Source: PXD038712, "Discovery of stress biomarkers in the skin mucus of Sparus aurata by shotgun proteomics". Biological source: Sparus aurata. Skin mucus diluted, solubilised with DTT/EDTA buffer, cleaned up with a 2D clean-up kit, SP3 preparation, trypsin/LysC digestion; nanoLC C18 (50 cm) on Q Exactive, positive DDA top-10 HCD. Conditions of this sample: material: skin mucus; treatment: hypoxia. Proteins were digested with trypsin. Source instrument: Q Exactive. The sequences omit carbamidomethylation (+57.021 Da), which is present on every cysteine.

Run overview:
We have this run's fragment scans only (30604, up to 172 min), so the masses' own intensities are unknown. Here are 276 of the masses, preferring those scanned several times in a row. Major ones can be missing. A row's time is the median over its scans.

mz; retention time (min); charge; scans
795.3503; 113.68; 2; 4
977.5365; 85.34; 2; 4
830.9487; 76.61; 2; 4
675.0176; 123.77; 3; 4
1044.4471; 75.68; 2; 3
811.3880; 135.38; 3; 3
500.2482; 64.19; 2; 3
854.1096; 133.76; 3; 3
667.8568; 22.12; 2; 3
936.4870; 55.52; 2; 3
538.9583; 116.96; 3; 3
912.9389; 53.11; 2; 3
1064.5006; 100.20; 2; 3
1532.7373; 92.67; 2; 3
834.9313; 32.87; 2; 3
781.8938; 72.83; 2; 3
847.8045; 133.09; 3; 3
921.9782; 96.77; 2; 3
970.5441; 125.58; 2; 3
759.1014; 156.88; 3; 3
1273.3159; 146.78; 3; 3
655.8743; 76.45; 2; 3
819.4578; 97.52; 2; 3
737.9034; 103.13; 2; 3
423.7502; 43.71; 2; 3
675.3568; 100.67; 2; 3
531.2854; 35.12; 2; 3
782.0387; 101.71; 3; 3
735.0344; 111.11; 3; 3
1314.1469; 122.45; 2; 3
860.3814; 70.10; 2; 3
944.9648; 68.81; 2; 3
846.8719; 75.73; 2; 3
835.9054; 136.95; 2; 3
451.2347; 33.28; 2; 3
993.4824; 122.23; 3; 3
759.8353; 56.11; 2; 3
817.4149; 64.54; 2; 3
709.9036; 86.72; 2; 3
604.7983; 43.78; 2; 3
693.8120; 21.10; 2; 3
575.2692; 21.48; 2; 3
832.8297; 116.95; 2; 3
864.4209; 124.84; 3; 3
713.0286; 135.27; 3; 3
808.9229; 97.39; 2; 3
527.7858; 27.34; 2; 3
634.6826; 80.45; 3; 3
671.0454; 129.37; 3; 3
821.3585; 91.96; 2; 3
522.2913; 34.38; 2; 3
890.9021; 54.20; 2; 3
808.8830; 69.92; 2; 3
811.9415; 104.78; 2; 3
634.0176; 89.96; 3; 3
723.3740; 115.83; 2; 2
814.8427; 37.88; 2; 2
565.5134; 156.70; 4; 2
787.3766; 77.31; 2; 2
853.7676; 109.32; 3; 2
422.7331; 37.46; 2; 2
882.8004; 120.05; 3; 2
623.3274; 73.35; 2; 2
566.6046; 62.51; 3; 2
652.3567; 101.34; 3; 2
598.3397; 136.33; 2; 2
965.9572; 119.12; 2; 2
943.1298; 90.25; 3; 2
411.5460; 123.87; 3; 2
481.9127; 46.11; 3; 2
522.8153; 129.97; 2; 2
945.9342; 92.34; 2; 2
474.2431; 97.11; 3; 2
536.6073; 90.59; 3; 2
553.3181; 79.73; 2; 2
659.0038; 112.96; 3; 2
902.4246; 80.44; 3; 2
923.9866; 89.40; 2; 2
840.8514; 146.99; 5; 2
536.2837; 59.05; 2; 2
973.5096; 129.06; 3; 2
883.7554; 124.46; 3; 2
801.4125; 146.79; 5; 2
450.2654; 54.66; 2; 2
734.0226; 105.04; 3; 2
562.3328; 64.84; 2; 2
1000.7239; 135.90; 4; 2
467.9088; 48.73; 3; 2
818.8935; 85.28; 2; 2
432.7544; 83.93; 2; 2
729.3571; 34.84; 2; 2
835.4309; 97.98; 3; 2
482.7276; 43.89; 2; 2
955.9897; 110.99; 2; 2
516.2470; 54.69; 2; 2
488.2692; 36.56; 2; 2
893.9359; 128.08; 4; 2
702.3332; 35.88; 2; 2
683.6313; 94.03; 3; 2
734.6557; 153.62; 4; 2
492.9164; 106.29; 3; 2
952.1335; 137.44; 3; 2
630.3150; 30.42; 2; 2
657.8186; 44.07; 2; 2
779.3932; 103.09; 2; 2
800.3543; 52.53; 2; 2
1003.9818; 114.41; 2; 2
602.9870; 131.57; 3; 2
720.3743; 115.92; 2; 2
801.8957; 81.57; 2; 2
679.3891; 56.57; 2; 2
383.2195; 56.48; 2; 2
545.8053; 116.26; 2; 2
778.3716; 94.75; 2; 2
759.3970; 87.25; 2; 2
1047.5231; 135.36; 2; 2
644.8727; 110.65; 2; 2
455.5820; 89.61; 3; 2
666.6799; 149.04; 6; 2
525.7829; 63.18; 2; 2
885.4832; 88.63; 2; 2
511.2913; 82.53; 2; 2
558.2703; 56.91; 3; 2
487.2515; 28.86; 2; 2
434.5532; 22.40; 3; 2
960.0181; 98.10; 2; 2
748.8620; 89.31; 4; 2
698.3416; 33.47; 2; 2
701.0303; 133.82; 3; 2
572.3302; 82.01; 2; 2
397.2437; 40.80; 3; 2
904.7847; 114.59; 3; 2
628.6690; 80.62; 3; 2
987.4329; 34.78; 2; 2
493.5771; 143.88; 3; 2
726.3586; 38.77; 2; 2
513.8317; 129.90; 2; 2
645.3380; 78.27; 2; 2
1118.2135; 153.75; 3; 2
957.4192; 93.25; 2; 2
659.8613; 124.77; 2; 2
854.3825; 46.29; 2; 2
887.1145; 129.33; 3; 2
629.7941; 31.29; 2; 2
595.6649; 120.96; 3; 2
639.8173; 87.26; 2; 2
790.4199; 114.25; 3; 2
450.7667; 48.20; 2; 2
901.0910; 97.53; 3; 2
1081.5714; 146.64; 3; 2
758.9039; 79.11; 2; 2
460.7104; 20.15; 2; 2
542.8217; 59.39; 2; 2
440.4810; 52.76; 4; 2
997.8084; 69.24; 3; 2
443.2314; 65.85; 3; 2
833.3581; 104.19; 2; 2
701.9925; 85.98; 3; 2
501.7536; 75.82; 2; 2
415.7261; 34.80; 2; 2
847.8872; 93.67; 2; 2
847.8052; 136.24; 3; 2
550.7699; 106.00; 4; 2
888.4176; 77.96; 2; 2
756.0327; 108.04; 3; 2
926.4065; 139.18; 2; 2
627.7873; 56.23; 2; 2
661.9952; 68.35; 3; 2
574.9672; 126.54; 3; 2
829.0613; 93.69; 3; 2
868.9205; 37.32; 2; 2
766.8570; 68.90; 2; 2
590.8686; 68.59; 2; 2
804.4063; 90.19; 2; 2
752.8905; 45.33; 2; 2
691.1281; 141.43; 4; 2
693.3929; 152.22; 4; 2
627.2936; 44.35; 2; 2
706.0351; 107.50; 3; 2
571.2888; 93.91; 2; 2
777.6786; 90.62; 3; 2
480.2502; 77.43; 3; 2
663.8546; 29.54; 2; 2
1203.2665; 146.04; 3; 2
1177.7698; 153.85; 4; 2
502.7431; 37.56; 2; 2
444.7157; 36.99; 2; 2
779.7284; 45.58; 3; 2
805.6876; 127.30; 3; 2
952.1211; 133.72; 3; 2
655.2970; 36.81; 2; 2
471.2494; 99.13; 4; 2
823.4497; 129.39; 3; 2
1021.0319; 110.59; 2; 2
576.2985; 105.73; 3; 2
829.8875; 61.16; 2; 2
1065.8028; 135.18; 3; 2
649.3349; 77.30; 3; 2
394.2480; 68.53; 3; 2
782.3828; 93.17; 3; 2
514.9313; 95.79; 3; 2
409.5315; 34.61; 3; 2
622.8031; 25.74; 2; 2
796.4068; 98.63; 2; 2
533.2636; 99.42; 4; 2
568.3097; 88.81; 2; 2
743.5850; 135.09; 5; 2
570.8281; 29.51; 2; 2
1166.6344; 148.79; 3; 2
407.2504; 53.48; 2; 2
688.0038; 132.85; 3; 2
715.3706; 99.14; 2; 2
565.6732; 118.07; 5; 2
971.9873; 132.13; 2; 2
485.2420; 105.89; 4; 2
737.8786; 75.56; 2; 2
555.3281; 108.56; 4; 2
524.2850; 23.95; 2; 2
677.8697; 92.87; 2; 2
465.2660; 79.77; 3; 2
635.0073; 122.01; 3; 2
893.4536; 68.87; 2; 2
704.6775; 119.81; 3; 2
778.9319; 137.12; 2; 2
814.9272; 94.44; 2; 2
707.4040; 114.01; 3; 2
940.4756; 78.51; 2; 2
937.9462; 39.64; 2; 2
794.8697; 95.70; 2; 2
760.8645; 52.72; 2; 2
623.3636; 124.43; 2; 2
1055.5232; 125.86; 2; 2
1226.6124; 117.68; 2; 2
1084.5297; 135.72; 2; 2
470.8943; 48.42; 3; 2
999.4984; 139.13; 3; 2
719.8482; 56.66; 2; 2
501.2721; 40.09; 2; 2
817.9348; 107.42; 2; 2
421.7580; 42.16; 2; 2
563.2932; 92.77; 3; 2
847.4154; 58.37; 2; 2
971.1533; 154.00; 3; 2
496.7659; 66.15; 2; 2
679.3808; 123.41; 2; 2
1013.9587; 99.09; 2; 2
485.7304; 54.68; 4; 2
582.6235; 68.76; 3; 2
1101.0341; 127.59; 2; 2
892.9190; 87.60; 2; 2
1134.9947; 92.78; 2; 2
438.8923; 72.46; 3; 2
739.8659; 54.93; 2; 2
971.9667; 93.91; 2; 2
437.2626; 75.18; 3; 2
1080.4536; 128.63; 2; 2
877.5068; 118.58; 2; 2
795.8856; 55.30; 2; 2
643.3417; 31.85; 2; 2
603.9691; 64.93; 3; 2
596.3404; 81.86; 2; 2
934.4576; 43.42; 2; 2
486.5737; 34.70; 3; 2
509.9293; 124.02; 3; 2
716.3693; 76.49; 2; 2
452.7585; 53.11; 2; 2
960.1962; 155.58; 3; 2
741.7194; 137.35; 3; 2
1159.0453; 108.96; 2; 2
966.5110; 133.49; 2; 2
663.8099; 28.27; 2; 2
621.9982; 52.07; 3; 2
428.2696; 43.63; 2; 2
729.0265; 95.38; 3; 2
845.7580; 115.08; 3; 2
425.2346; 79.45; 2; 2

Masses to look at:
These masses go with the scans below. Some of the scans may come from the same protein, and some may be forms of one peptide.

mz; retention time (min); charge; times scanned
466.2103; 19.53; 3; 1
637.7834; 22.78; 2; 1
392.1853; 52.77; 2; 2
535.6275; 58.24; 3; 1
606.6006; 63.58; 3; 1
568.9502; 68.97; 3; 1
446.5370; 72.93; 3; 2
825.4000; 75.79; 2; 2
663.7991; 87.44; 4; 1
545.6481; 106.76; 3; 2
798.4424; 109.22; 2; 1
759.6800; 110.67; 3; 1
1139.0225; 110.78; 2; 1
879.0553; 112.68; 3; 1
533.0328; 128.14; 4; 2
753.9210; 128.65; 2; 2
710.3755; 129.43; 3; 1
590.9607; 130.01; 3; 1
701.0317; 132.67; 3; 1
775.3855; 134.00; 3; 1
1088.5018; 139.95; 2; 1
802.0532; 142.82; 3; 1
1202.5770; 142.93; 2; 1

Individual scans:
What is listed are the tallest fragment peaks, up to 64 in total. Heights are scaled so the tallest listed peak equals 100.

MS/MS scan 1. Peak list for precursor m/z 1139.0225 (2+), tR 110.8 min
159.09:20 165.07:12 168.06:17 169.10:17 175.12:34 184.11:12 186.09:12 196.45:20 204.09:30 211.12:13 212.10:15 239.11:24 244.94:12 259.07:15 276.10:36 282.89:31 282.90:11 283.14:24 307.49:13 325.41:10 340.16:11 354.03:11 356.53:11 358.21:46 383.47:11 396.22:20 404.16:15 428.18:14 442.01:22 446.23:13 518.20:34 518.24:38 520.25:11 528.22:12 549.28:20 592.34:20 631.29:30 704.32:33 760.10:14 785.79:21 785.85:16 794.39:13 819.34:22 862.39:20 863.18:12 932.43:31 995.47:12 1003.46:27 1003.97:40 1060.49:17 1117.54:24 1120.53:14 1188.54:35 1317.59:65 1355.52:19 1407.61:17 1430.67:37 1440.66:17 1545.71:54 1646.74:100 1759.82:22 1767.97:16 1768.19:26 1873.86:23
Ions assigned: 175.12 y(1)+, 446.23 y(4)+, 704.32 y(6)+, 819.34 y(7)+, 932.43 y(8)+, 1060.49 y(9)+, 1188.54 y(10)+, 1317.59 y(11)+, 1430.67 y(12)+, 1545.71 y(13)+, 1646.74 y(14)+, 1759.82 y(15)+, 1873.86 y(16)+, 276.10 b(2)+, 404.16 b(3)+, 518.20 b(4)+, 631.29 b(5)+, 212.10 b(2)-CH4SO+, 259.07 b(2)-NH3+, 340.16 b(3)-CH4SO+, 1440.66 b(12)-H2O+
Suggested sequence: M[Oxidation]QQNITDLEQQLDEEEAAR (confidence 0.99)

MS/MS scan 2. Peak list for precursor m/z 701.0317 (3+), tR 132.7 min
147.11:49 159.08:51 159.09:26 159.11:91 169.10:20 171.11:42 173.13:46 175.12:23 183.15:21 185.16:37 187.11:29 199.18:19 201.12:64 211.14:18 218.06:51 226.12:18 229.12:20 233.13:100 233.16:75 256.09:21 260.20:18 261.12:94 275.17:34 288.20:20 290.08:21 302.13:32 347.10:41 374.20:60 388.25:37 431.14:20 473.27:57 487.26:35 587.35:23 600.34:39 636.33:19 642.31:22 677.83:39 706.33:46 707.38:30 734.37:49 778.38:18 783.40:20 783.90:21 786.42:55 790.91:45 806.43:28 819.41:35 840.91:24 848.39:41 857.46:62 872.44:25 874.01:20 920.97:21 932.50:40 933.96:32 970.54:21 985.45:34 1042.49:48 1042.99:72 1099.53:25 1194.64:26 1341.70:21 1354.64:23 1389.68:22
Ions assigned: 147.11 y(1)+, 275.17 y(3)+, 388.25 y(4)+, 848.39 y(8)+, 985.45 y(9)+, 642.31 y(12)++, 1354.64 y(13)+, 677.83 y(13)++, 734.37 y(14)++, 790.91 y(15)++, 872.44 y(16)++, 920.97 y(17)++, 201.12 y(2)-NH3+, 933.96 b(17)-NH3++, 233.16 a(2)+, 374.20 int(IPY)
Suggested sequence: FIPYLIAGIQHGCQDIGAK (confidence 0.99)
Probable co-eluting peptide: VADDEALNEDVLLSMGFHK, 3+, precursor 701.67. Ions: 171.11 b(2)+, 706.33 y(6)+, 819.41 y(7)+, 932.50 y(8)+, 1389.68 y(12)+

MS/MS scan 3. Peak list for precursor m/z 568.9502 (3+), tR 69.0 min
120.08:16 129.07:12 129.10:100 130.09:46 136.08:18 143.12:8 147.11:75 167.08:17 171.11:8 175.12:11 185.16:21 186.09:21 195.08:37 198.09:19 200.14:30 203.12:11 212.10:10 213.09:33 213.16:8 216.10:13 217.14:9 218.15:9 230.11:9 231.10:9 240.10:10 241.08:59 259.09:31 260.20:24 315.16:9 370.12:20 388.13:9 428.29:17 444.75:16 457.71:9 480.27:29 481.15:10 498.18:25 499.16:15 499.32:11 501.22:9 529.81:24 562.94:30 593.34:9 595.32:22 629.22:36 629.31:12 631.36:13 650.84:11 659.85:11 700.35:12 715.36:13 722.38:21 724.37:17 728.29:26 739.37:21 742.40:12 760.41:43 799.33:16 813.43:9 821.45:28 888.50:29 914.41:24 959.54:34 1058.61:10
Ions assigned: 147.11 y(1)+, 260.20 y(2)+, 631.36 y(5)+, 760.41 y(6)+, 888.50 y(7)+, 444.75 y(7)++, 959.54 y(8)+, 480.27 y(8)++, 1058.61 y(9)+, 529.81 y(9)++, 595.32 y(10)++, 659.85 y(11)++, 724.37 y(12)++, 129.10 y(1)-H2O+, 130.09 y(1)-NH3+, 742.40 y(6)-H2O+, 650.84 y(11)-H2O++, 715.36 y(12)-H2O++, 240.10 b(2)-H2O+, 241.08 b(2)-NH3+, 370.12 b(3)-NH3+, 498.18 b(4)-H2O+, 499.16 b(4)-NH3+, 629.22 b(5)-H2O+, 728.29 b(6)-H2O+, 799.33 b(7)-H2O+, 230.11 a(2)+, 562.94 p-H2O+++, 143.12 int(VA-CO), 171.11 int(VA), 200.14 int(AK), 231.10 int(EE-CO), 259.09 int(EE), 388.13 int(EEE), 501.22 int(EEEL)
Suggested sequence: QEEEMVAKEEELIK (confidence 0.99)

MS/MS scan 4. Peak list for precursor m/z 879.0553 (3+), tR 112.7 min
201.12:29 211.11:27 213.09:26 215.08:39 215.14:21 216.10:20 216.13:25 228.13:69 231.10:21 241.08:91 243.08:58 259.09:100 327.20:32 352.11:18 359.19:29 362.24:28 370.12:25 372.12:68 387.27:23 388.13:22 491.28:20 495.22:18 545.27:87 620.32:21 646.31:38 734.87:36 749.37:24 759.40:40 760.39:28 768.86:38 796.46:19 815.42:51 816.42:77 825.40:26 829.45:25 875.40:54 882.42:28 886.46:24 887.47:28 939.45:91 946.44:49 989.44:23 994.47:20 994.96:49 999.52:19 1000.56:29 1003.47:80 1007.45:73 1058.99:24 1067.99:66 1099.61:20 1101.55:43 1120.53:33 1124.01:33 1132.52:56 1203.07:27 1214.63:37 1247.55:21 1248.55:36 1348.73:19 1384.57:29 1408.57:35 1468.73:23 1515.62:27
Ions assigned: 362.24 y(3)+, 491.28 y(4)+, 620.32 y(5)+, 749.37 y(6)+, 1007.45 y(8)+, 1120.53 y(9)+, 768.86 y(12)++, 825.40 y(13)++, 882.42 y(14)++, 939.45 y(15)++, 1003.47 y(16)++, 1067.99 y(17)++, 1132.52 y(18)++, 243.08 b(2)+, 372.12 b(3)+, 1384.57 b(11)+, 1515.62 b(12)+, 989.44 y(8)-H2O+, 495.22 y(8)-H2O++, 994.47 y(16)-H2O++, 994.96 y(16)-NH3++, 1058.99 y(17)-H2O++, 1124.01 y(18)-NH3++, 215.08 a(2)+, 216.13 int(SK), 228.13 int(NL), 231.10 int(EE-CO), 241.08 int(EE-H2O), 259.09 int(EE), 370.12 int(EEE-H2O), 388.13 int(EEE)
Suggested sequence: [Gln->pyro-Glu]-QMEEEQNNLREMLEEEEESKK (confidence 0.99)

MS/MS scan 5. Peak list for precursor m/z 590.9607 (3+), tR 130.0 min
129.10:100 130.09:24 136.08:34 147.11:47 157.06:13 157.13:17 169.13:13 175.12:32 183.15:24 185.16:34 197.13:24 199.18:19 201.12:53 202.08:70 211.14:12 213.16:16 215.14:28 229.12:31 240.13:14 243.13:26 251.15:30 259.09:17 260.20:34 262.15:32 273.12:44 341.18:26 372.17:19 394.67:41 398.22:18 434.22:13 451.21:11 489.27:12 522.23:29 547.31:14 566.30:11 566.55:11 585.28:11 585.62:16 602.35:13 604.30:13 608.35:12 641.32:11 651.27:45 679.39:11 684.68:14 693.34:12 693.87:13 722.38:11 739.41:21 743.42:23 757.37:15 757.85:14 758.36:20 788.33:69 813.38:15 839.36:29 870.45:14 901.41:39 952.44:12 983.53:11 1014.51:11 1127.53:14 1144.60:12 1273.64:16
Ions assigned: 175.12 y(1)+, 262.15 y(2)+, 522.23 y(4)+, 651.27 y(5)+, 788.33 y(6)+, 394.67 y(6)++, 901.41 y(7)+, 451.21 y(7)++, 693.34 y(11)++, 757.85 y(12)++, 757.37 b(6)+, 870.45 b(7)+, 983.53 b(8)+, 813.38 y(13)-NH3++, 240.13 b(2)-NH3+, 585.28 p-NH3+++, 372.17 int(ELE), 585.62 p-NH3+++ isotope, 758.36 y(12)++ isotope
Suggested sequence: KQELEEILHEMESR (confidence 0.95)

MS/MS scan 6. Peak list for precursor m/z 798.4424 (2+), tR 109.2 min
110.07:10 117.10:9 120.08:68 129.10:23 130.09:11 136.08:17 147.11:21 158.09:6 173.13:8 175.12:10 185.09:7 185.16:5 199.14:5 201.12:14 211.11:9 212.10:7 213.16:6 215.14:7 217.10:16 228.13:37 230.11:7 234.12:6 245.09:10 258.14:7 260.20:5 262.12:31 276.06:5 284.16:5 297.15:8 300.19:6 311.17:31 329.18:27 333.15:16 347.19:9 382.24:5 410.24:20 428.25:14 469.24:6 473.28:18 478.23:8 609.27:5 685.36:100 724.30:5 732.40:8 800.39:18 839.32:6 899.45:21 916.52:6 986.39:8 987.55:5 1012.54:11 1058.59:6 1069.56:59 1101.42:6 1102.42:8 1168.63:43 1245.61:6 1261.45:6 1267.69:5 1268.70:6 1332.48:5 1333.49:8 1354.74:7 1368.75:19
Ions assigned: 175.12 y(1)+, 473.28 y(4)+, 685.36 y(6)+, 800.39 y(7)+, 899.45 y(8)+, 1012.54 y(9)+, 1069.56 y(10)+, 1168.63 y(11)+, 1267.69 y(12)+, 1368.75 y(13)+, 228.13 b(2)+, 329.18 b(3)+, 428.25 b(4)+, 158.09 y(1)-NH3+, 211.11 b(2)-NH3+, 311.17 b(3)-H2O+, 410.24 b(4)-H2O+, 173.13 int(TV-CO), 185.16 int(LV-CO), 199.14 int(VV), 201.12 int(TV), 212.10 int(QT-H2O), 213.16 int(LV), 230.11 int(QT), 300.19 int(TVV), 1268.70 y(12)+ isotope
Suggested sequence: VQTVVGLVDPDQLGR (confidence 0.99)
Probable co-eluting peptide: FNACDFDDMMAEK, 2+, precursor 797.30. Ions: 147.11 y(1)+, 262.12 b(2)+, 333.15 b(3)+, 347.19 y(3)+, 478.23 y(4)+, 609.27 y(5)+, 724.30 y(6)+, 839.32 y(7)+, 986.39 y(8)+, 1101.42 y(9)+, 1261.45 y(10)+, 1332.48 y(11)+

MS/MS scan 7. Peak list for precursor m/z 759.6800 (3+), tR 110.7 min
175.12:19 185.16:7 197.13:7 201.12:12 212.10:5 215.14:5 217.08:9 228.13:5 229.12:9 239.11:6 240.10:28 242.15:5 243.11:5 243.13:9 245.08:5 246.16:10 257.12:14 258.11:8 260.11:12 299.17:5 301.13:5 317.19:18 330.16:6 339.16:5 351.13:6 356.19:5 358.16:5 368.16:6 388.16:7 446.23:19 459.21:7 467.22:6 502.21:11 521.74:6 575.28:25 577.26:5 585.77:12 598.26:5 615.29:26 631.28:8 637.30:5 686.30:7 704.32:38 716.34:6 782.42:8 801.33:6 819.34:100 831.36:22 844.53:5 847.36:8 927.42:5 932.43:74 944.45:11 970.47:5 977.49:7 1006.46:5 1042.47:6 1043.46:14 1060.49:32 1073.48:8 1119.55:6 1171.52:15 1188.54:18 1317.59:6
Same neutral mass as scan 1, in a different charge state and at about the same time. Recurring here: scan 1's y(1)+, y(4)+, y(6)+, y(7)+, y(8)+, y(9)+, y(10)+ and y(11)+.
Ions assigned: 175.12 y(1)+, 246.16 y(2)+, 317.19 y(3)+, 446.23 y(4)+, 575.28 y(5)+, 704.32 y(6)+, 819.34 y(7)+, 932.43 y(8)+, 1060.49 y(9)+, 1188.54 y(10)+, 1317.59 y(11)+, 631.28 b(5)+, 847.36 b(7)+, 686.30 y(6)-H2O+, 801.33 y(7)-H2O+, 1042.47 y(9)-H2O+, 1043.46 y(9)-NH3+, 521.74 y(9)-H2O++, 1171.52 y(10)-NH3+, 585.77 y(10)-H2O++, 212.10 b(2)-CH4SO+, 197.13 int(IT-H2O), 201.12 int(DL-CO), 215.14 int(IT), 217.08 int(TD), 228.13 int(NI), 229.12 int(DL), 240.10 int(EQ-H2O), 242.15 int(QL), 243.11 int(QN), 243.13 int(LE), 245.08 int(DE), 257.12 int(QQ), 258.11 int(EQ), 330.16 int(ITD), 356.19 int(QNI), 358.16 int(DLE), 459.21 int(TDLE)
Suggested sequence: M[Oxidation]QQNITDLEQQLDEEEAAR (confidence 0.99)

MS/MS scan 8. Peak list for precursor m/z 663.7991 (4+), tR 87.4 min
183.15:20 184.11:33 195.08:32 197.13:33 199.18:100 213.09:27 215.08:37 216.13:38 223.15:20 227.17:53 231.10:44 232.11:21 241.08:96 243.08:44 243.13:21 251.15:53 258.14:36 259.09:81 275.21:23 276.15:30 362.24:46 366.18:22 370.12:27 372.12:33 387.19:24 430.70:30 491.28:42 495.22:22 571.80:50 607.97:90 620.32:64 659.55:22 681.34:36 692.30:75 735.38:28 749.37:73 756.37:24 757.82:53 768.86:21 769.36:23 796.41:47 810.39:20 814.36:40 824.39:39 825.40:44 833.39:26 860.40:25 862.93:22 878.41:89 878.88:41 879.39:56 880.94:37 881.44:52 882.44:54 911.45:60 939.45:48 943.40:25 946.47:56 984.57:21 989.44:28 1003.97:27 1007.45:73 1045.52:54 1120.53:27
Compared with scan 4, this peptide measures about 17.02 Da heavier. Shared peaks include that scan's y(4)+, y(5)+, y(6)+, y(8)+, y(9)+, y(12)++, y(13)++ and y(15)++.
Ions assigned: 275.21 y(2)+, 362.24 y(3)+, 491.28 y(4)+, 620.32 y(5)+, 749.37 y(6)+, 878.41 y(7)+, 1007.45 y(8)+, 1120.53 y(9)+, 768.86 y(12)++, 825.40 y(13)++, 939.45 y(15)++, 366.18 y(6)-H2O++, 860.40 y(7)-H2O+, 430.70 y(7)-H2O++, 989.44 y(8)-H2O+, 495.22 y(8)-H2O++, 243.08 b(2)-NH3+, 372.12 b(3)-NH3+, 692.30 b(11)-H2O++, 757.82 b(12)-H2O++, 814.36 b(13)-H2O++, 878.88 b(14)-H2O++, 943.40 b(15)-H2O++, 232.11 a(2)+, 659.55 p-NH3++++, 216.13 int(SK), 231.10 int(EE-CO), 241.08 int(EE-H2O), 243.13 int(LE), 259.09 int(EE), 769.36 y(12)++ isotope, 879.39 b(14)-H2O++ isotope
Suggested sequence: QMEEEQNNLREMLEEEEESKK (confidence 0.99)

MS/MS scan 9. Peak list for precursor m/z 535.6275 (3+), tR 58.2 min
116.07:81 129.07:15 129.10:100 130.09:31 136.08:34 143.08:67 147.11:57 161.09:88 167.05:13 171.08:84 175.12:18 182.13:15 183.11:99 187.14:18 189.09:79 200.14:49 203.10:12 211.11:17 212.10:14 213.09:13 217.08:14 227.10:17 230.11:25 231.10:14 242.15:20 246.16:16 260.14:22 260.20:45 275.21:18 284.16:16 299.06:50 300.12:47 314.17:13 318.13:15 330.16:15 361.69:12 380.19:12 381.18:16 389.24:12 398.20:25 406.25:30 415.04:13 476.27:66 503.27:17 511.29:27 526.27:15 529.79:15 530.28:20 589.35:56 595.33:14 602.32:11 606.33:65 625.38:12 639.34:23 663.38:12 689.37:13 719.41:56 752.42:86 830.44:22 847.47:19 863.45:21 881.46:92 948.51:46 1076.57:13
Ions assigned: 147.11 y(1)+, 275.21 y(2)+, 406.25 y(3)+, 606.33 y(5)+, 719.41 y(6)+, 847.47 y(7)+, 948.51 y(8)+, 1076.57 y(9)+, 595.33 y(10)++, 689.37 y(12)++, 129.10 y(1)-H2O+, 130.09 y(1)-NH3+, 830.44 y(7)-NH3+, 529.79 y(9)-H2O++, 530.28 y(9)-NH3++, 211.11 b(2)-NH3+, 398.20 b(4)-H2O+, 511.29 b(5)-H2O+, 639.34 b(6)-H2O+, 200.14 a(2)+, 314.17 int(LAE)
Suggested sequence: QVSTLQTQLAEMKK (confidence 0.99)
Probable co-eluting peptide: STEYLSELK, 2+, precursor 535.27. Ions: 189.09 b(2)+, 260.20 y(2)+, 318.13 b(3)+, 389.24 y(3)+, 476.27 y(4)+, 589.35 y(5)+, 752.42 y(6)+, 881.46 y(7)+

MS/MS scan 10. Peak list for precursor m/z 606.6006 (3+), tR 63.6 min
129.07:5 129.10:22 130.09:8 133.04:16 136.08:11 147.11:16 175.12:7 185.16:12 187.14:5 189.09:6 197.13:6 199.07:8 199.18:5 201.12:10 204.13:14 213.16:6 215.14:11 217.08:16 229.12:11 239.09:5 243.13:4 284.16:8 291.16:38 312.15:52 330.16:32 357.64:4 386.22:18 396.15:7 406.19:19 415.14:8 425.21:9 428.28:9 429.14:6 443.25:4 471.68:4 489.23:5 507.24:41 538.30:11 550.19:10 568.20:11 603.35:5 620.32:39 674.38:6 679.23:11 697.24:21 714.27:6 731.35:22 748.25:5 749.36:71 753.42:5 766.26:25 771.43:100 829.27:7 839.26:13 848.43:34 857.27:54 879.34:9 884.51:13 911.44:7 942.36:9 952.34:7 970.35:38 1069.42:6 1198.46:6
Ions assigned: 147.11 y(1)+, 204.13 y(2)+, 291.16 y(3)+, 406.19 y(4)+, 507.24 y(5)+, 620.32 y(6)+, 749.36 y(7)+, 848.43 y(8)+, 396.15 b(3)+, 568.20 b(5)+, 697.24 b(6)+, 857.27 b(7)+, 429.14 b(7)++, 970.35 b(8)+, 1069.42 b(9)+, 1198.46 b(10)+, 129.10 y(1)-H2O+, 130.09 y(1)-NH3+, 489.23 y(5)-H2O+, 731.35 y(7)-H2O+, 550.19 b(5)-H2O+, 679.23 b(6)-H2O+, 839.26 b(7)-H2O+, 952.34 b(8)-H2O+, 829.27 a(7)+, 942.36 a(8)+, 185.16 int(LV-CO), 187.14 int(LT-CO), 189.09 int(TD-CO), 197.13 int(LT-H2O), 199.07 int(TD-H2O), 201.12 int(VE-CO), 213.16 int(LV), 215.14 int(LT), 217.08 int(TD), 229.12 int(VE), 243.13 int(EL), 312.15 int(LTD-H2O), 330.16 int(LTD), 443.25 int(VELT), 133.04 imm. C(cam)
Suggested sequence: EEHGDECLVELTDSGK (confidence 0.99)

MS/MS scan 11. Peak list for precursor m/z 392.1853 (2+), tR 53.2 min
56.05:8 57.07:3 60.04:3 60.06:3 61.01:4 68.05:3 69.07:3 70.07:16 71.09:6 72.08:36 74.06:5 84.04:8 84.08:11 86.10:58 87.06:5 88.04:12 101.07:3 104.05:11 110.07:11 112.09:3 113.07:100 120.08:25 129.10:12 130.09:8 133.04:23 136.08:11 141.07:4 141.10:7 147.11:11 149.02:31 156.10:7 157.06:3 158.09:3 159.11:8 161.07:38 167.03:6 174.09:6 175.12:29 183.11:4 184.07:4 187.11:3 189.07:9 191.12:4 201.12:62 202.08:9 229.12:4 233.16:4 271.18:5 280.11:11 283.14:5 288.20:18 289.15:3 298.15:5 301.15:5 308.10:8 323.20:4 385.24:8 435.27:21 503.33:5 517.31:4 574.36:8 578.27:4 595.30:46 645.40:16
Ions assigned: none made
Suggested sequence: no peptide assigned

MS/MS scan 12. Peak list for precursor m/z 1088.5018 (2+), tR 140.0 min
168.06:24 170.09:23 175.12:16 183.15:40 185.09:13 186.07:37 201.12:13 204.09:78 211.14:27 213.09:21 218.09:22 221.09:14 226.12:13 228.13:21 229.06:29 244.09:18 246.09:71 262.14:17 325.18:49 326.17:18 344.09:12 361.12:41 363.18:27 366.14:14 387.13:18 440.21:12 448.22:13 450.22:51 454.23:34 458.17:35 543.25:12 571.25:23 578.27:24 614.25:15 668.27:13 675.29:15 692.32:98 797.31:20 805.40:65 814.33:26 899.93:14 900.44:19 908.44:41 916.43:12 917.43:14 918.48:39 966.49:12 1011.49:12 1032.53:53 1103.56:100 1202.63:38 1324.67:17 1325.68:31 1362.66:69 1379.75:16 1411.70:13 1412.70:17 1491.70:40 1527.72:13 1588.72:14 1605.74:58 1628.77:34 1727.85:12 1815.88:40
Ions assigned: 262.14 y(2)+, 363.18 y(3)+, 450.22 y(4)+, 578.27 y(5)+, 692.32 y(6)+, 805.40 y(7)+, 918.48 y(8)+, 1032.53 y(9)+, 1103.56 y(10)+, 1202.63 y(11)+, 1362.66 y(12)+, 1491.70 y(13)+, 1605.74 y(14)+, 1815.88 y(16)+, 908.44 y(16)++, 246.09 b(2)+, 361.12 b(3)+, 458.17 b(4)+, 571.25 b(5)+, 814.33 b(7)+, 675.29 y(6)-NH3+, 1588.72 y(14)-NH3+, 899.93 y(16)-NH3++, 229.06 b(2)-NH3+, 344.09 b(3)-NH3+, 668.27 b(6)-NH3+, 797.31 b(7)-NH3+, 218.09 a(2)+, 543.25 a(5)+, 183.15 int(PL-CO), 185.09 int(DP-CO), 211.14 int(PL), 213.09 int(DP), 228.13 int(LN), 244.09 int(NE), 325.18 int(PLN), 326.17 int(DPL), 440.21 int(DPLN), 454.23 int(PLNE), 614.25 int(PLNEC), 900.44 y(16)-NH3++ isotope
Suggested sequence: NMDPLNECVANLLNQSTDK (confidence 0.99)

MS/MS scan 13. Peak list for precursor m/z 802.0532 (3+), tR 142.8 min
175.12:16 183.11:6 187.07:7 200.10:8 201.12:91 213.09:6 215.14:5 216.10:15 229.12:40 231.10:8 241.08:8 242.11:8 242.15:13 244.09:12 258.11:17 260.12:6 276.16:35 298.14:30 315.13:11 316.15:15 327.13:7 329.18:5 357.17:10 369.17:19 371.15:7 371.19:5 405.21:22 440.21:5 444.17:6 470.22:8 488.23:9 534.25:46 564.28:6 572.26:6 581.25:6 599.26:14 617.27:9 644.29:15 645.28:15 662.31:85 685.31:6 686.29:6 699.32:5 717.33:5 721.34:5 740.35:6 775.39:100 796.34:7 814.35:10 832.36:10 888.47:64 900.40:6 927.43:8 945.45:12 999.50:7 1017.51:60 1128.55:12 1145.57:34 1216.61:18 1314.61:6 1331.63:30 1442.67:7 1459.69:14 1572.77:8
Ions assigned: 175.12 y(1)+, 276.16 y(2)+, 405.21 y(3)+, 534.25 y(4)+, 662.31 y(5)+, 775.39 y(6)+, 888.47 y(7)+, 1017.51 y(8)+, 1145.57 y(9)+, 1216.61 y(10)+, 1331.63 y(11)+, 1459.69 y(12)+, 1572.77 y(13)+, 229.12 b(2)+, 316.15 b(3)+, 488.23 b(5)+, 617.27 b(6)+, 832.36 b(8)+, 945.45 b(9)+, 644.29 y(5)-H2O+, 645.28 y(5)-NH3+, 999.50 y(8)-H2O+, 1128.55 y(9)-NH3+, 564.28 y(9)-H2O++, 1314.61 y(11)-NH3+, 1442.67 y(12)-NH3+, 721.34 y(12)-H2O++, 298.14 b(3)-H2O+, 369.17 b(4)-H2O+, 470.22 b(5)-H2O+, 599.26 b(6)-H2O+, 686.29 b(7)-H2O+, 814.35 b(8)-H2O+, 927.43 b(9)-H2O+, 201.12 a(2)+, 187.07 int(DA), 200.10 int(AQ), 213.09 int(TE-H2O), 216.10 int(SQ), 231.10 int(TE), 242.11 int(SAT-H2O), 242.15 int(QL), 244.09 int(QD), 258.11 int(QE), 260.12 int(SAT), 315.13 int(QDA), 329.18 int(SQL), 357.17 int(LQD), 371.19 int(QEL), 444.17 int(DAQE)
Suggested sequence: DLSATESQLQDAQELLQEETR (confidence 0.99)

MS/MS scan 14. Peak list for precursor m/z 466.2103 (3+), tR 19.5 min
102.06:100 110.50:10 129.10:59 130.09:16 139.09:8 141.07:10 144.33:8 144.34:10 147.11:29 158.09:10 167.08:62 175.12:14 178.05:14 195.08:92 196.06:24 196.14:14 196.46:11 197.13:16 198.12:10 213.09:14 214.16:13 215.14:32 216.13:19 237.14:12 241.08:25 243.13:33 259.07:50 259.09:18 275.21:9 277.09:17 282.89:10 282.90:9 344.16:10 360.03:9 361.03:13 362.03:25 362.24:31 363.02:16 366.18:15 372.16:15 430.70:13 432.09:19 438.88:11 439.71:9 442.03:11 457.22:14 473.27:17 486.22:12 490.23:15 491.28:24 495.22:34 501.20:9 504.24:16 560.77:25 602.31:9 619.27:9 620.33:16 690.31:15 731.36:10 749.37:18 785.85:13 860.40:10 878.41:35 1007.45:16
Compared with scan 8, this peptide measures about 1255.56 Da lighter. The peaks in common include scan 8's y(2)+, y(3)+, y(4)+, y(5)+, y(6)+, y(7)+ and y(8)+.
Ions assigned: 147.11 y(1)+, 275.21 y(2)+, 362.24 y(3)+, 491.28 y(4)+, 620.33 y(5)+, 749.37 y(6)+, 878.41 y(7)+, 439.71 y(7)++, 1007.45 y(8)+, 504.24 y(8)++, 560.77 y(9)++, 277.09 b(2)+, 129.10 y(1)-H2O+, 130.09 y(1)-NH3+, 473.27 y(4)-H2O+, 237.14 y(4)-H2O++, 602.31 y(5)-H2O+, 731.36 y(6)-H2O+, 366.18 y(6)-H2O++, 860.40 y(7)-H2O+, 430.70 y(7)-H2O++, 495.22 y(8)-H2O++, 213.09 b(2)-CH4SO+, 259.07 b(2)-H2O+, 372.16 b(3)-H2O+, 501.20 b(4)-H2O+, 102.06 a(1)+, 198.12 int(SK-H2O), 215.14 int(LE-CO), 216.13 int(SK), 241.08 int(EE-H2O), 243.13 int(LE), 259.09 int(EE)
Suggested sequence: EM[Oxidation]LEEEEESKK (confidence 0.99)

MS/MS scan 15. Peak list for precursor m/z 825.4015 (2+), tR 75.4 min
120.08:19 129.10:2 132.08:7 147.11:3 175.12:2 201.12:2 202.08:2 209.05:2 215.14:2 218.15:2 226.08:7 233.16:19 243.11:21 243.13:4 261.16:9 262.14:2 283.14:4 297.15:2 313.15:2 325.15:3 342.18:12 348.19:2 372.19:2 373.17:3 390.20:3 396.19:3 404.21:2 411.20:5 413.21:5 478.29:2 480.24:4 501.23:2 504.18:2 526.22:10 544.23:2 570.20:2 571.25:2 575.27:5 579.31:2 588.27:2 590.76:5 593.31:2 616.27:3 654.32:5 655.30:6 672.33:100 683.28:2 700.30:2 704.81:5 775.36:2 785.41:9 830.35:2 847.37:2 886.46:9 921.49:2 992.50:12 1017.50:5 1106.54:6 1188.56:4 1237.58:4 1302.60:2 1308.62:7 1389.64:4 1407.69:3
Ions assigned: 147.11 y(1)+, 262.14 y(2)+, 390.20 y(3)+, 575.27 y(5)+, 672.33 y(6)+, 785.41 y(7)+, 886.46 y(8)+, 1017.50 y(9)+, 1188.56 y(11)+, 1302.60 y(12)+, 1389.64 y(13)+, 261.16 b(2)+, 348.19 b(3)+, 129.10 y(1)-H2O+, 372.19 y(3)-H2O+, 373.17 y(3)-NH3+, 501.23 y(4)-NH3+, 654.32 y(6)-H2O+, 655.30 y(6)-NH3+, 616.27 b(6)-NH3+, 847.37 b(8)-H2O+, 233.16 a(2)+, 201.12 int(LS), 202.08 int(SN), 215.14 int(TI), 283.14 int(PGQ), 411.20 int(PGQQ), 526.22 int(PGQQD), 120.08 imm. F
Suggested sequence: FLSNGNMTIPGQQDK (confidence 0.99)

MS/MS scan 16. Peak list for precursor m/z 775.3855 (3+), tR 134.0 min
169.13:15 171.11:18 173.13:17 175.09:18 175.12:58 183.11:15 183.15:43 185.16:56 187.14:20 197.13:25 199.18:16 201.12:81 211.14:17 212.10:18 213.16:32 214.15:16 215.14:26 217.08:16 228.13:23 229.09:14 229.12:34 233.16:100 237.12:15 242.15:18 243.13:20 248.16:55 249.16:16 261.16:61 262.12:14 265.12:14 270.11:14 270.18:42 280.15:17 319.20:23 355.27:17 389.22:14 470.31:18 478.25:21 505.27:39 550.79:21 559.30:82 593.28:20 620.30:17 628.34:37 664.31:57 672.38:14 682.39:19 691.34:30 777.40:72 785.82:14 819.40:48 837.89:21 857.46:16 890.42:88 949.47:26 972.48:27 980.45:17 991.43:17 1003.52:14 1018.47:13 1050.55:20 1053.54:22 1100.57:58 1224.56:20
Ions assigned: 248.16 y(2)+, 319.20 y(3)+, 505.27 y(4)+, 620.30 y(5)+, 691.34 y(6)+, 819.40 y(7)+, 890.42 y(8)+, 1003.52 y(9)+, 1100.57 y(10)+, 550.79 y(10)++, 261.16 b(2)+, 1224.56 b(11)+, 233.16 a(2)+
Suggested sequence: FLYGDRSGVNN[Deamidated]PLAQADWATK (confidence 0.50); else FLYGDRSGVN[Deamidated]NPLAQADWATK (confidence 0.35); else other (confidence 0.15)

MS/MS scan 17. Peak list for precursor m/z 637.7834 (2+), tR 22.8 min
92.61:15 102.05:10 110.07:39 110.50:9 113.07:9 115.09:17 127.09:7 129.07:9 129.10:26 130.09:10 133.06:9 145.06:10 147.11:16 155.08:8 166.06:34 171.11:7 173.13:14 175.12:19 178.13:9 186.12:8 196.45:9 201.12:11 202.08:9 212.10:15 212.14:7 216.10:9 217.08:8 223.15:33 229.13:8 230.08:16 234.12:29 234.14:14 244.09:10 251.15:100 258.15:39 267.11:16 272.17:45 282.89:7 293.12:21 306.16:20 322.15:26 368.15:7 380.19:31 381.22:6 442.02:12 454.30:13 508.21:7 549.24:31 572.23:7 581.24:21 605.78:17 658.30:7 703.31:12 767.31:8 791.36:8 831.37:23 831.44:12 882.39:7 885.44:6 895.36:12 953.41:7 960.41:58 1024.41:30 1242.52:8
Ions assigned: 175.12 y(1)+, 322.15 y(2)+, 508.21 y(4)+, 767.31 y(6)+, 895.36 y(7)+, 1024.41 y(8)+, 581.24 y(9)++, 251.15 b(2)+, 380.19 b(3)+, 953.41 b(8)+, 258.15 y(2)-CH4SO+, 703.31 y(6)-CH4SO+, 831.37 y(7)-CH4SO+, 960.41 y(8)-CH4SO+, 549.24 y(9)-CH4SO++, 572.23 y(9)-H2O++, 223.15 a(2)+, 605.78 p-CH4SO++, 102.05 imm. E, 110.07 imm. H
Suggested sequence: LHEQQMADM[Oxidation]R (confidence 0.99)

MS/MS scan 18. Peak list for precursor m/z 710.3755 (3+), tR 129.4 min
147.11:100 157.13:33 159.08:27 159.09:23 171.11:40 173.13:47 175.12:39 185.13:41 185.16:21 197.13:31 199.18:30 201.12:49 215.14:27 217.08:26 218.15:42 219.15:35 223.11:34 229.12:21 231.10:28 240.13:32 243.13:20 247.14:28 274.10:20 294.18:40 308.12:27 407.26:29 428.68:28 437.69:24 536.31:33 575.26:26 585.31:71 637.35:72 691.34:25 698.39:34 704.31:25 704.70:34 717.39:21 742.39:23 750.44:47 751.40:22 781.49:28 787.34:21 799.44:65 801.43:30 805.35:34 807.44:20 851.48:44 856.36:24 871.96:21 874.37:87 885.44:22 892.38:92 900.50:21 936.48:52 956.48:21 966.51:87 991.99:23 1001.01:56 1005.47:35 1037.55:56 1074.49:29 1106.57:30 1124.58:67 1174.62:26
Ions assigned: 147.11 y(1)+, 218.15 y(2)+, 807.44 y(15)++, 871.96 y(16)++, 936.48 y(17)++, 1001.01 y(18)++, 885.44 b(15)++, 956.48 b(17)++, 991.99 b(18)++, 201.12 y(2)-NH3+, 742.39 y(14)-NH3++, 240.13 b(2)-H2O+, 704.70 p-NH3+++
Suggested sequence: KEEELQAALTRIEEEAAAK (confidence 0.90)

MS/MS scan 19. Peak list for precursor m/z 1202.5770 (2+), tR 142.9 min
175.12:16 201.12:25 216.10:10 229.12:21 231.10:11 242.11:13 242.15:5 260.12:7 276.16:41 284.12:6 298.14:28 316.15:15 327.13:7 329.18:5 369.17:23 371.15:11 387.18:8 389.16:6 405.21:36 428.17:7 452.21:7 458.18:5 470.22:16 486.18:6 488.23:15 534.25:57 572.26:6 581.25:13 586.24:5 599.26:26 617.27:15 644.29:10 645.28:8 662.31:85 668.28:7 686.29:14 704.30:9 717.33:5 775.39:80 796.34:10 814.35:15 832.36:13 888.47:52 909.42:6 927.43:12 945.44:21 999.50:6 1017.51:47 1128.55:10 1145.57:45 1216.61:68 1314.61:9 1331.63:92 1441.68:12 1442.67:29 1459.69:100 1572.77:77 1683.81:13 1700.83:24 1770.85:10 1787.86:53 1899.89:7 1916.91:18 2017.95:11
The same neutral mass as scan 13, in a different charge state and at about the same time. The peaks in common include scan 13's y(6)+, y(7)+, y(8)+, y(9)+, y(10)+, y(11)+, y(12)+ and y(13)+.
Ions assigned: 175.12 y(1)+, 276.16 y(2)+, 405.21 y(3)+, 534.25 y(4)+, 662.31 y(5)+, 775.39 y(6)+, 888.47 y(7)+, 1017.51 y(8)+, 1145.57 y(9)+, 1216.61 y(10)+, 1331.63 y(11)+, 1459.69 y(12)+, 1572.77 y(13)+, 1700.83 y(14)+, 1787.86 y(15)+, 1916.91 y(16)+, 2017.95 y(17)+, 229.12 b(2)+, 316.15 b(3)+, 387.18 b(4)+, 488.23 b(5)+, 617.27 b(6)+, 704.30 b(7)+, 832.36 b(8)+, 945.44 b(9)+, 644.29 y(5)-H2O+, 645.28 y(5)-NH3+, 999.50 y(8)-H2O+, 1128.55 y(9)-NH3+, 1314.61 y(11)-NH3+, 1441.68 y(12)-H2O+, 1442.67 y(12)-NH3+, 1683.81 y(14)-NH3+, 1770.85 y(15)-NH3+, 1899.89 y(16)-NH3+, 298.14 b(3)-H2O+, 369.17 b(4)-H2O+, 470.22 b(5)-H2O+, 599.26 b(6)-H2O+, 686.29 b(7)-H2O+, 814.35 b(8)-H2O+, 927.43 b(9)-H2O+, 201.12 a(2)+, 216.10 int(SQ), 231.10 int(TE), 242.11 int(SAT-H2O), 242.15 int(QL), 260.12 int(SAT), 329.18 int(SQL), 389.16 int(SATE)
Suggested sequence: DLSATESQLQDAQELLQEETR (confidence 0.99)

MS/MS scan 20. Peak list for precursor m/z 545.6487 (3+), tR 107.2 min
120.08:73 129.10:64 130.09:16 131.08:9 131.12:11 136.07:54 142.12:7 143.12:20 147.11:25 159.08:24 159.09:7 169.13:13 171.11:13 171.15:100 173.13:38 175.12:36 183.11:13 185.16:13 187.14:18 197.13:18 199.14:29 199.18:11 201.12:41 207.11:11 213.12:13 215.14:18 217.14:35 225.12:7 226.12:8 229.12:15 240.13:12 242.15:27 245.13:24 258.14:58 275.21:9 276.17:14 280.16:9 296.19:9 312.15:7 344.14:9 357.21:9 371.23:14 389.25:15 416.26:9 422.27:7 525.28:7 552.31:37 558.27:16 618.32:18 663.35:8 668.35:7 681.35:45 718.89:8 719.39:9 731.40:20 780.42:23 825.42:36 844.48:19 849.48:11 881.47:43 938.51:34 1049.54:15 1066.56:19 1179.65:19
Ions assigned: 147.11 y(1)+, 275.21 y(2)+, 422.27 y(3)+, 825.42 y(7)+, 938.51 y(8)+, 1066.56 y(9)+, 1179.65 y(10)+, 718.89 y(13)++, 199.14 b(2)+, 357.21 b(4)+, 129.10 y(1)-H2O+, 130.09 y(1)-NH3+, 1049.54 y(9)-NH3+, 525.28 y(9)-NH3++, 171.15 a(2)+, 240.13 int(VSA-H2O), 258.14 int(VSA), 371.23 int(SAVL), 120.08 imm. F, 719.39 y(13)++ isotope
Suggested sequence: VVSAVLQLGNMTFKK (confidence 0.99)
Probable co-eluting peptide: LTVEDPVTVEYITR, 3+, precursor 545.63. Ions: 175.12 y(1)+, 215.14 b(2)+, 276.17 y(2)+, 389.25 y(3)+, 552.31 y(4)+, 558.27 b(5)+, 681.35 y(5)+, 780.42 y(6)+, 881.47 y(7)+

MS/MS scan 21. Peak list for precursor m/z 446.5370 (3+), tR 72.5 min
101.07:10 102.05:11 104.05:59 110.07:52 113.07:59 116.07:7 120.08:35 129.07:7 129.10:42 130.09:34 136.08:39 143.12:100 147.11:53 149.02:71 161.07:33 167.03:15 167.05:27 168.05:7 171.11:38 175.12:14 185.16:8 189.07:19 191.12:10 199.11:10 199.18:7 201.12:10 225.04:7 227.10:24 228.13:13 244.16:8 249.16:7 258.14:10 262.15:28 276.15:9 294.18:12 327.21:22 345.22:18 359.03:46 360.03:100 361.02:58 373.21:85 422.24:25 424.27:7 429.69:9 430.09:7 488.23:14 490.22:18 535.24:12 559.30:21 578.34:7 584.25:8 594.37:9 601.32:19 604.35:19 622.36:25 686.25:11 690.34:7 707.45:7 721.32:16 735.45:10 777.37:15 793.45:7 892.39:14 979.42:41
Ions assigned: 147.11 y(1)+, 294.18 y(2)+, 422.24 y(4)+, 559.30 y(5)+, 690.34 y(6)+, 777.37 y(7)+, 892.39 y(8)+, 979.42 y(9)+, 490.22 y(9)++, 584.25 y(11)++, 171.11 b(2)+, 228.13 b(3)+, 129.10 y(1)-H2O+, 130.09 y(1)-NH3+, 143.12 a(2)+, 104.05 imm. M, 110.07 imm. H, 120.08 imm. F
Suggested sequence: VAGMSDSMHGAFK (confidence 0.99)

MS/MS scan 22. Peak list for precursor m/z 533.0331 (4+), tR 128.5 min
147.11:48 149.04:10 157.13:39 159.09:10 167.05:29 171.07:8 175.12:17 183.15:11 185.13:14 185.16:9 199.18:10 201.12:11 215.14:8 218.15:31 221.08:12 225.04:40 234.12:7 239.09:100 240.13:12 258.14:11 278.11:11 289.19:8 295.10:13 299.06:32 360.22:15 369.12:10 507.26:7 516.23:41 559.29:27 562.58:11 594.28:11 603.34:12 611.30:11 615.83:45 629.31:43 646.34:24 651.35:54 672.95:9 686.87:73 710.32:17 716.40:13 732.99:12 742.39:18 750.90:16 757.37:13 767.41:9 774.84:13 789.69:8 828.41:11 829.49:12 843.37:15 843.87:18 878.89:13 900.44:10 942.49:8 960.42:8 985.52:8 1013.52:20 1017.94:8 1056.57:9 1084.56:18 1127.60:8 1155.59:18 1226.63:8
Ions assigned: 147.11 y(1)+, 218.15 y(2)+, 289.19 y(3)+, 360.22 y(4)+, 559.29 y(10)++, 615.83 y(11)++, 651.35 y(12)++, 686.87 y(13)++, 750.90 y(14)++, 258.14 b(2)+, 516.23 b(4)+, 629.31 b(5)+, 757.37 b(6)+, 828.41 b(7)+, 201.12 y(2)-NH3+, 742.39 y(14)-NH3++, 240.13 b(2)-H2O+, 611.30 b(5)-H2O+, 157.13 int(AL-CO), 185.13 int(AL), 215.14 int(LT)
Suggested sequence: KEEELQAALTRIEEEAAAK (confidence 0.99)

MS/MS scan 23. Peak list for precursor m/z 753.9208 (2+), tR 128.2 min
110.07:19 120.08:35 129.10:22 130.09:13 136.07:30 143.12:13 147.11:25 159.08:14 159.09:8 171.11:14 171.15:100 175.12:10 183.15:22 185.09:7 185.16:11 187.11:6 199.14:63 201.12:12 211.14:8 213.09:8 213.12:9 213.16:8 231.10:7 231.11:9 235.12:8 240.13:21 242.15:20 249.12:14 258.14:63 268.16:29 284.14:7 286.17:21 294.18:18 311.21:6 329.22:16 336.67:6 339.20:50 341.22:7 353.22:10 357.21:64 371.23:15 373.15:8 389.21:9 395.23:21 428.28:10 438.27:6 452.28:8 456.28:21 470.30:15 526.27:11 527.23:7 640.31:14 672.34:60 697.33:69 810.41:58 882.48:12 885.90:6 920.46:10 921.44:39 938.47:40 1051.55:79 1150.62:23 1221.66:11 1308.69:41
Relative to scan 20, the neutral mass is about 128.10 Da lighter. The peaks in common include that scan's b(2)+, b(4)+ and y(1)+. Moved by the same mass: scan 20's y(3)+ to 294.18 (y(2)+ here), y(7)+ to 697.33 (y(6)+ here), y(8)+ to 810.41 (y(7)+ here), y(9)+ to 938.47 (y(8)+ here), y(10)+ to 1051.55 (y(9)+ here).
Ions assigned: 147.11 y(1)+, 294.18 y(2)+, 395.23 y(3)+, 526.27 y(4)+, 640.31 y(5)+, 697.33 y(6)+, 810.41 y(7)+, 938.47 y(8)+, 1051.55 y(9)+, 1150.62 y(10)+, 1221.66 y(11)+, 1308.69 y(12)+, 199.14 b(2)+, 286.17 b(3)+, 357.21 b(4)+, 456.28 b(5)+, 129.10 y(1)-H2O+, 130.09 y(1)-NH3+, 920.46 y(8)-H2O+, 921.44 y(8)-NH3+, 268.16 b(3)-H2O+, 339.20 b(4)-H2O+, 438.27 b(5)-H2O+, 171.15 a(2)+, 329.22 a(4)+, 428.28 a(5)+, 143.12 int(AV-CO), 159.08 int(SA), 171.11 int(AV), 185.16 int(VL-CO), 187.11 int(VS), 213.16 int(VL), 231.11 int(TF-H2O), 240.13 int(VSA-H2O), 242.15 int(LQ), 249.12 int(TF), 258.14 int(VSA), 341.22 int(VLQ), 371.23 int(SAVL), 120.08 imm. F
Suggested sequence: VVSAVLQLGNMTFK (confidence 0.99)

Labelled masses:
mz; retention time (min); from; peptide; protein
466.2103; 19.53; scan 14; EM[Oxidation]LEEEEESKK; MYH9
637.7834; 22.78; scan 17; LHEQQMADM[Oxidation]R; MYH9
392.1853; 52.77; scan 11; unlabelled; -
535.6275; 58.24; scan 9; QVSTLQTQLAEMKK; MYH9
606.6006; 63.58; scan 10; EEHGDECLVELTDSGK; MYH9
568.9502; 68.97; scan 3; QEEEMVAKEEELIK; MYH9
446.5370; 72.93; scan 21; VAGMSDSMHGAFK; MYH9
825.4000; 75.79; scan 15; FLSNGNMTIPGQQDK; MYH9
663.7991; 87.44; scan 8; QMEEEQNNLREMLEEEEESKK; MYH9
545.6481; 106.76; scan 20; VVSAVLQLGNMTFKK; MYH9
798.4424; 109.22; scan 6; VQTVVGLVDPDQLGR; PTER
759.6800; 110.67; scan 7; M[Oxidation]QQNITDLEQQLDEEEAAR; MYH9
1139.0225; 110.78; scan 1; M[Oxidation]QQNITDLEQQLDEEEAAR; MYH9
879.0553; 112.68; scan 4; [Gln->pyro-Glu]-QMEEEQNNLREMLEEEEESKK; MYH9
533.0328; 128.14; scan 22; KEEELQAALTRIEEEAAAK; MYH9
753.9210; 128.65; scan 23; VVSAVLQLGNMTFK; MYH9
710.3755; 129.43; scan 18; KEEELQAALTRIEEEAAAK; MYH9
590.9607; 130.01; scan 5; KQELEEILHEMESR; MYH9
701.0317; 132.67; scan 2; FIPYLIAGIQHGCQDIGAK; IMPDH
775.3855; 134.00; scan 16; FLYGDRSGVNN[Deamidated]PLAQADWATK (uncertain); MYH9
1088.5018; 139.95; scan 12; NMDPLNECVANLLNQSTDK; MYH9
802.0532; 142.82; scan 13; DLSATESQLQDAQELLQEETR; MYH9
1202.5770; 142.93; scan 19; DLSATESQLQDAQELLQEETR; MYH9

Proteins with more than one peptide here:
- Scans 1, 3, 4, 5, 7, 8, 9, 10, 12, 13, 14, 15, 16, 17, 18, 19, 20, 21, 22 and 23: 16 peptides of Myosin-9 (MYH9, A0A671YFK1). These scans cover residues 7-27, 46-61, 307-321, 347-361, 593-611, 629-641, 847-860, 914-927, 945-963, 1085-1103, 1186-1195, 1306-1326, 1337-1357 and 1362-1375 of its 1960 residues.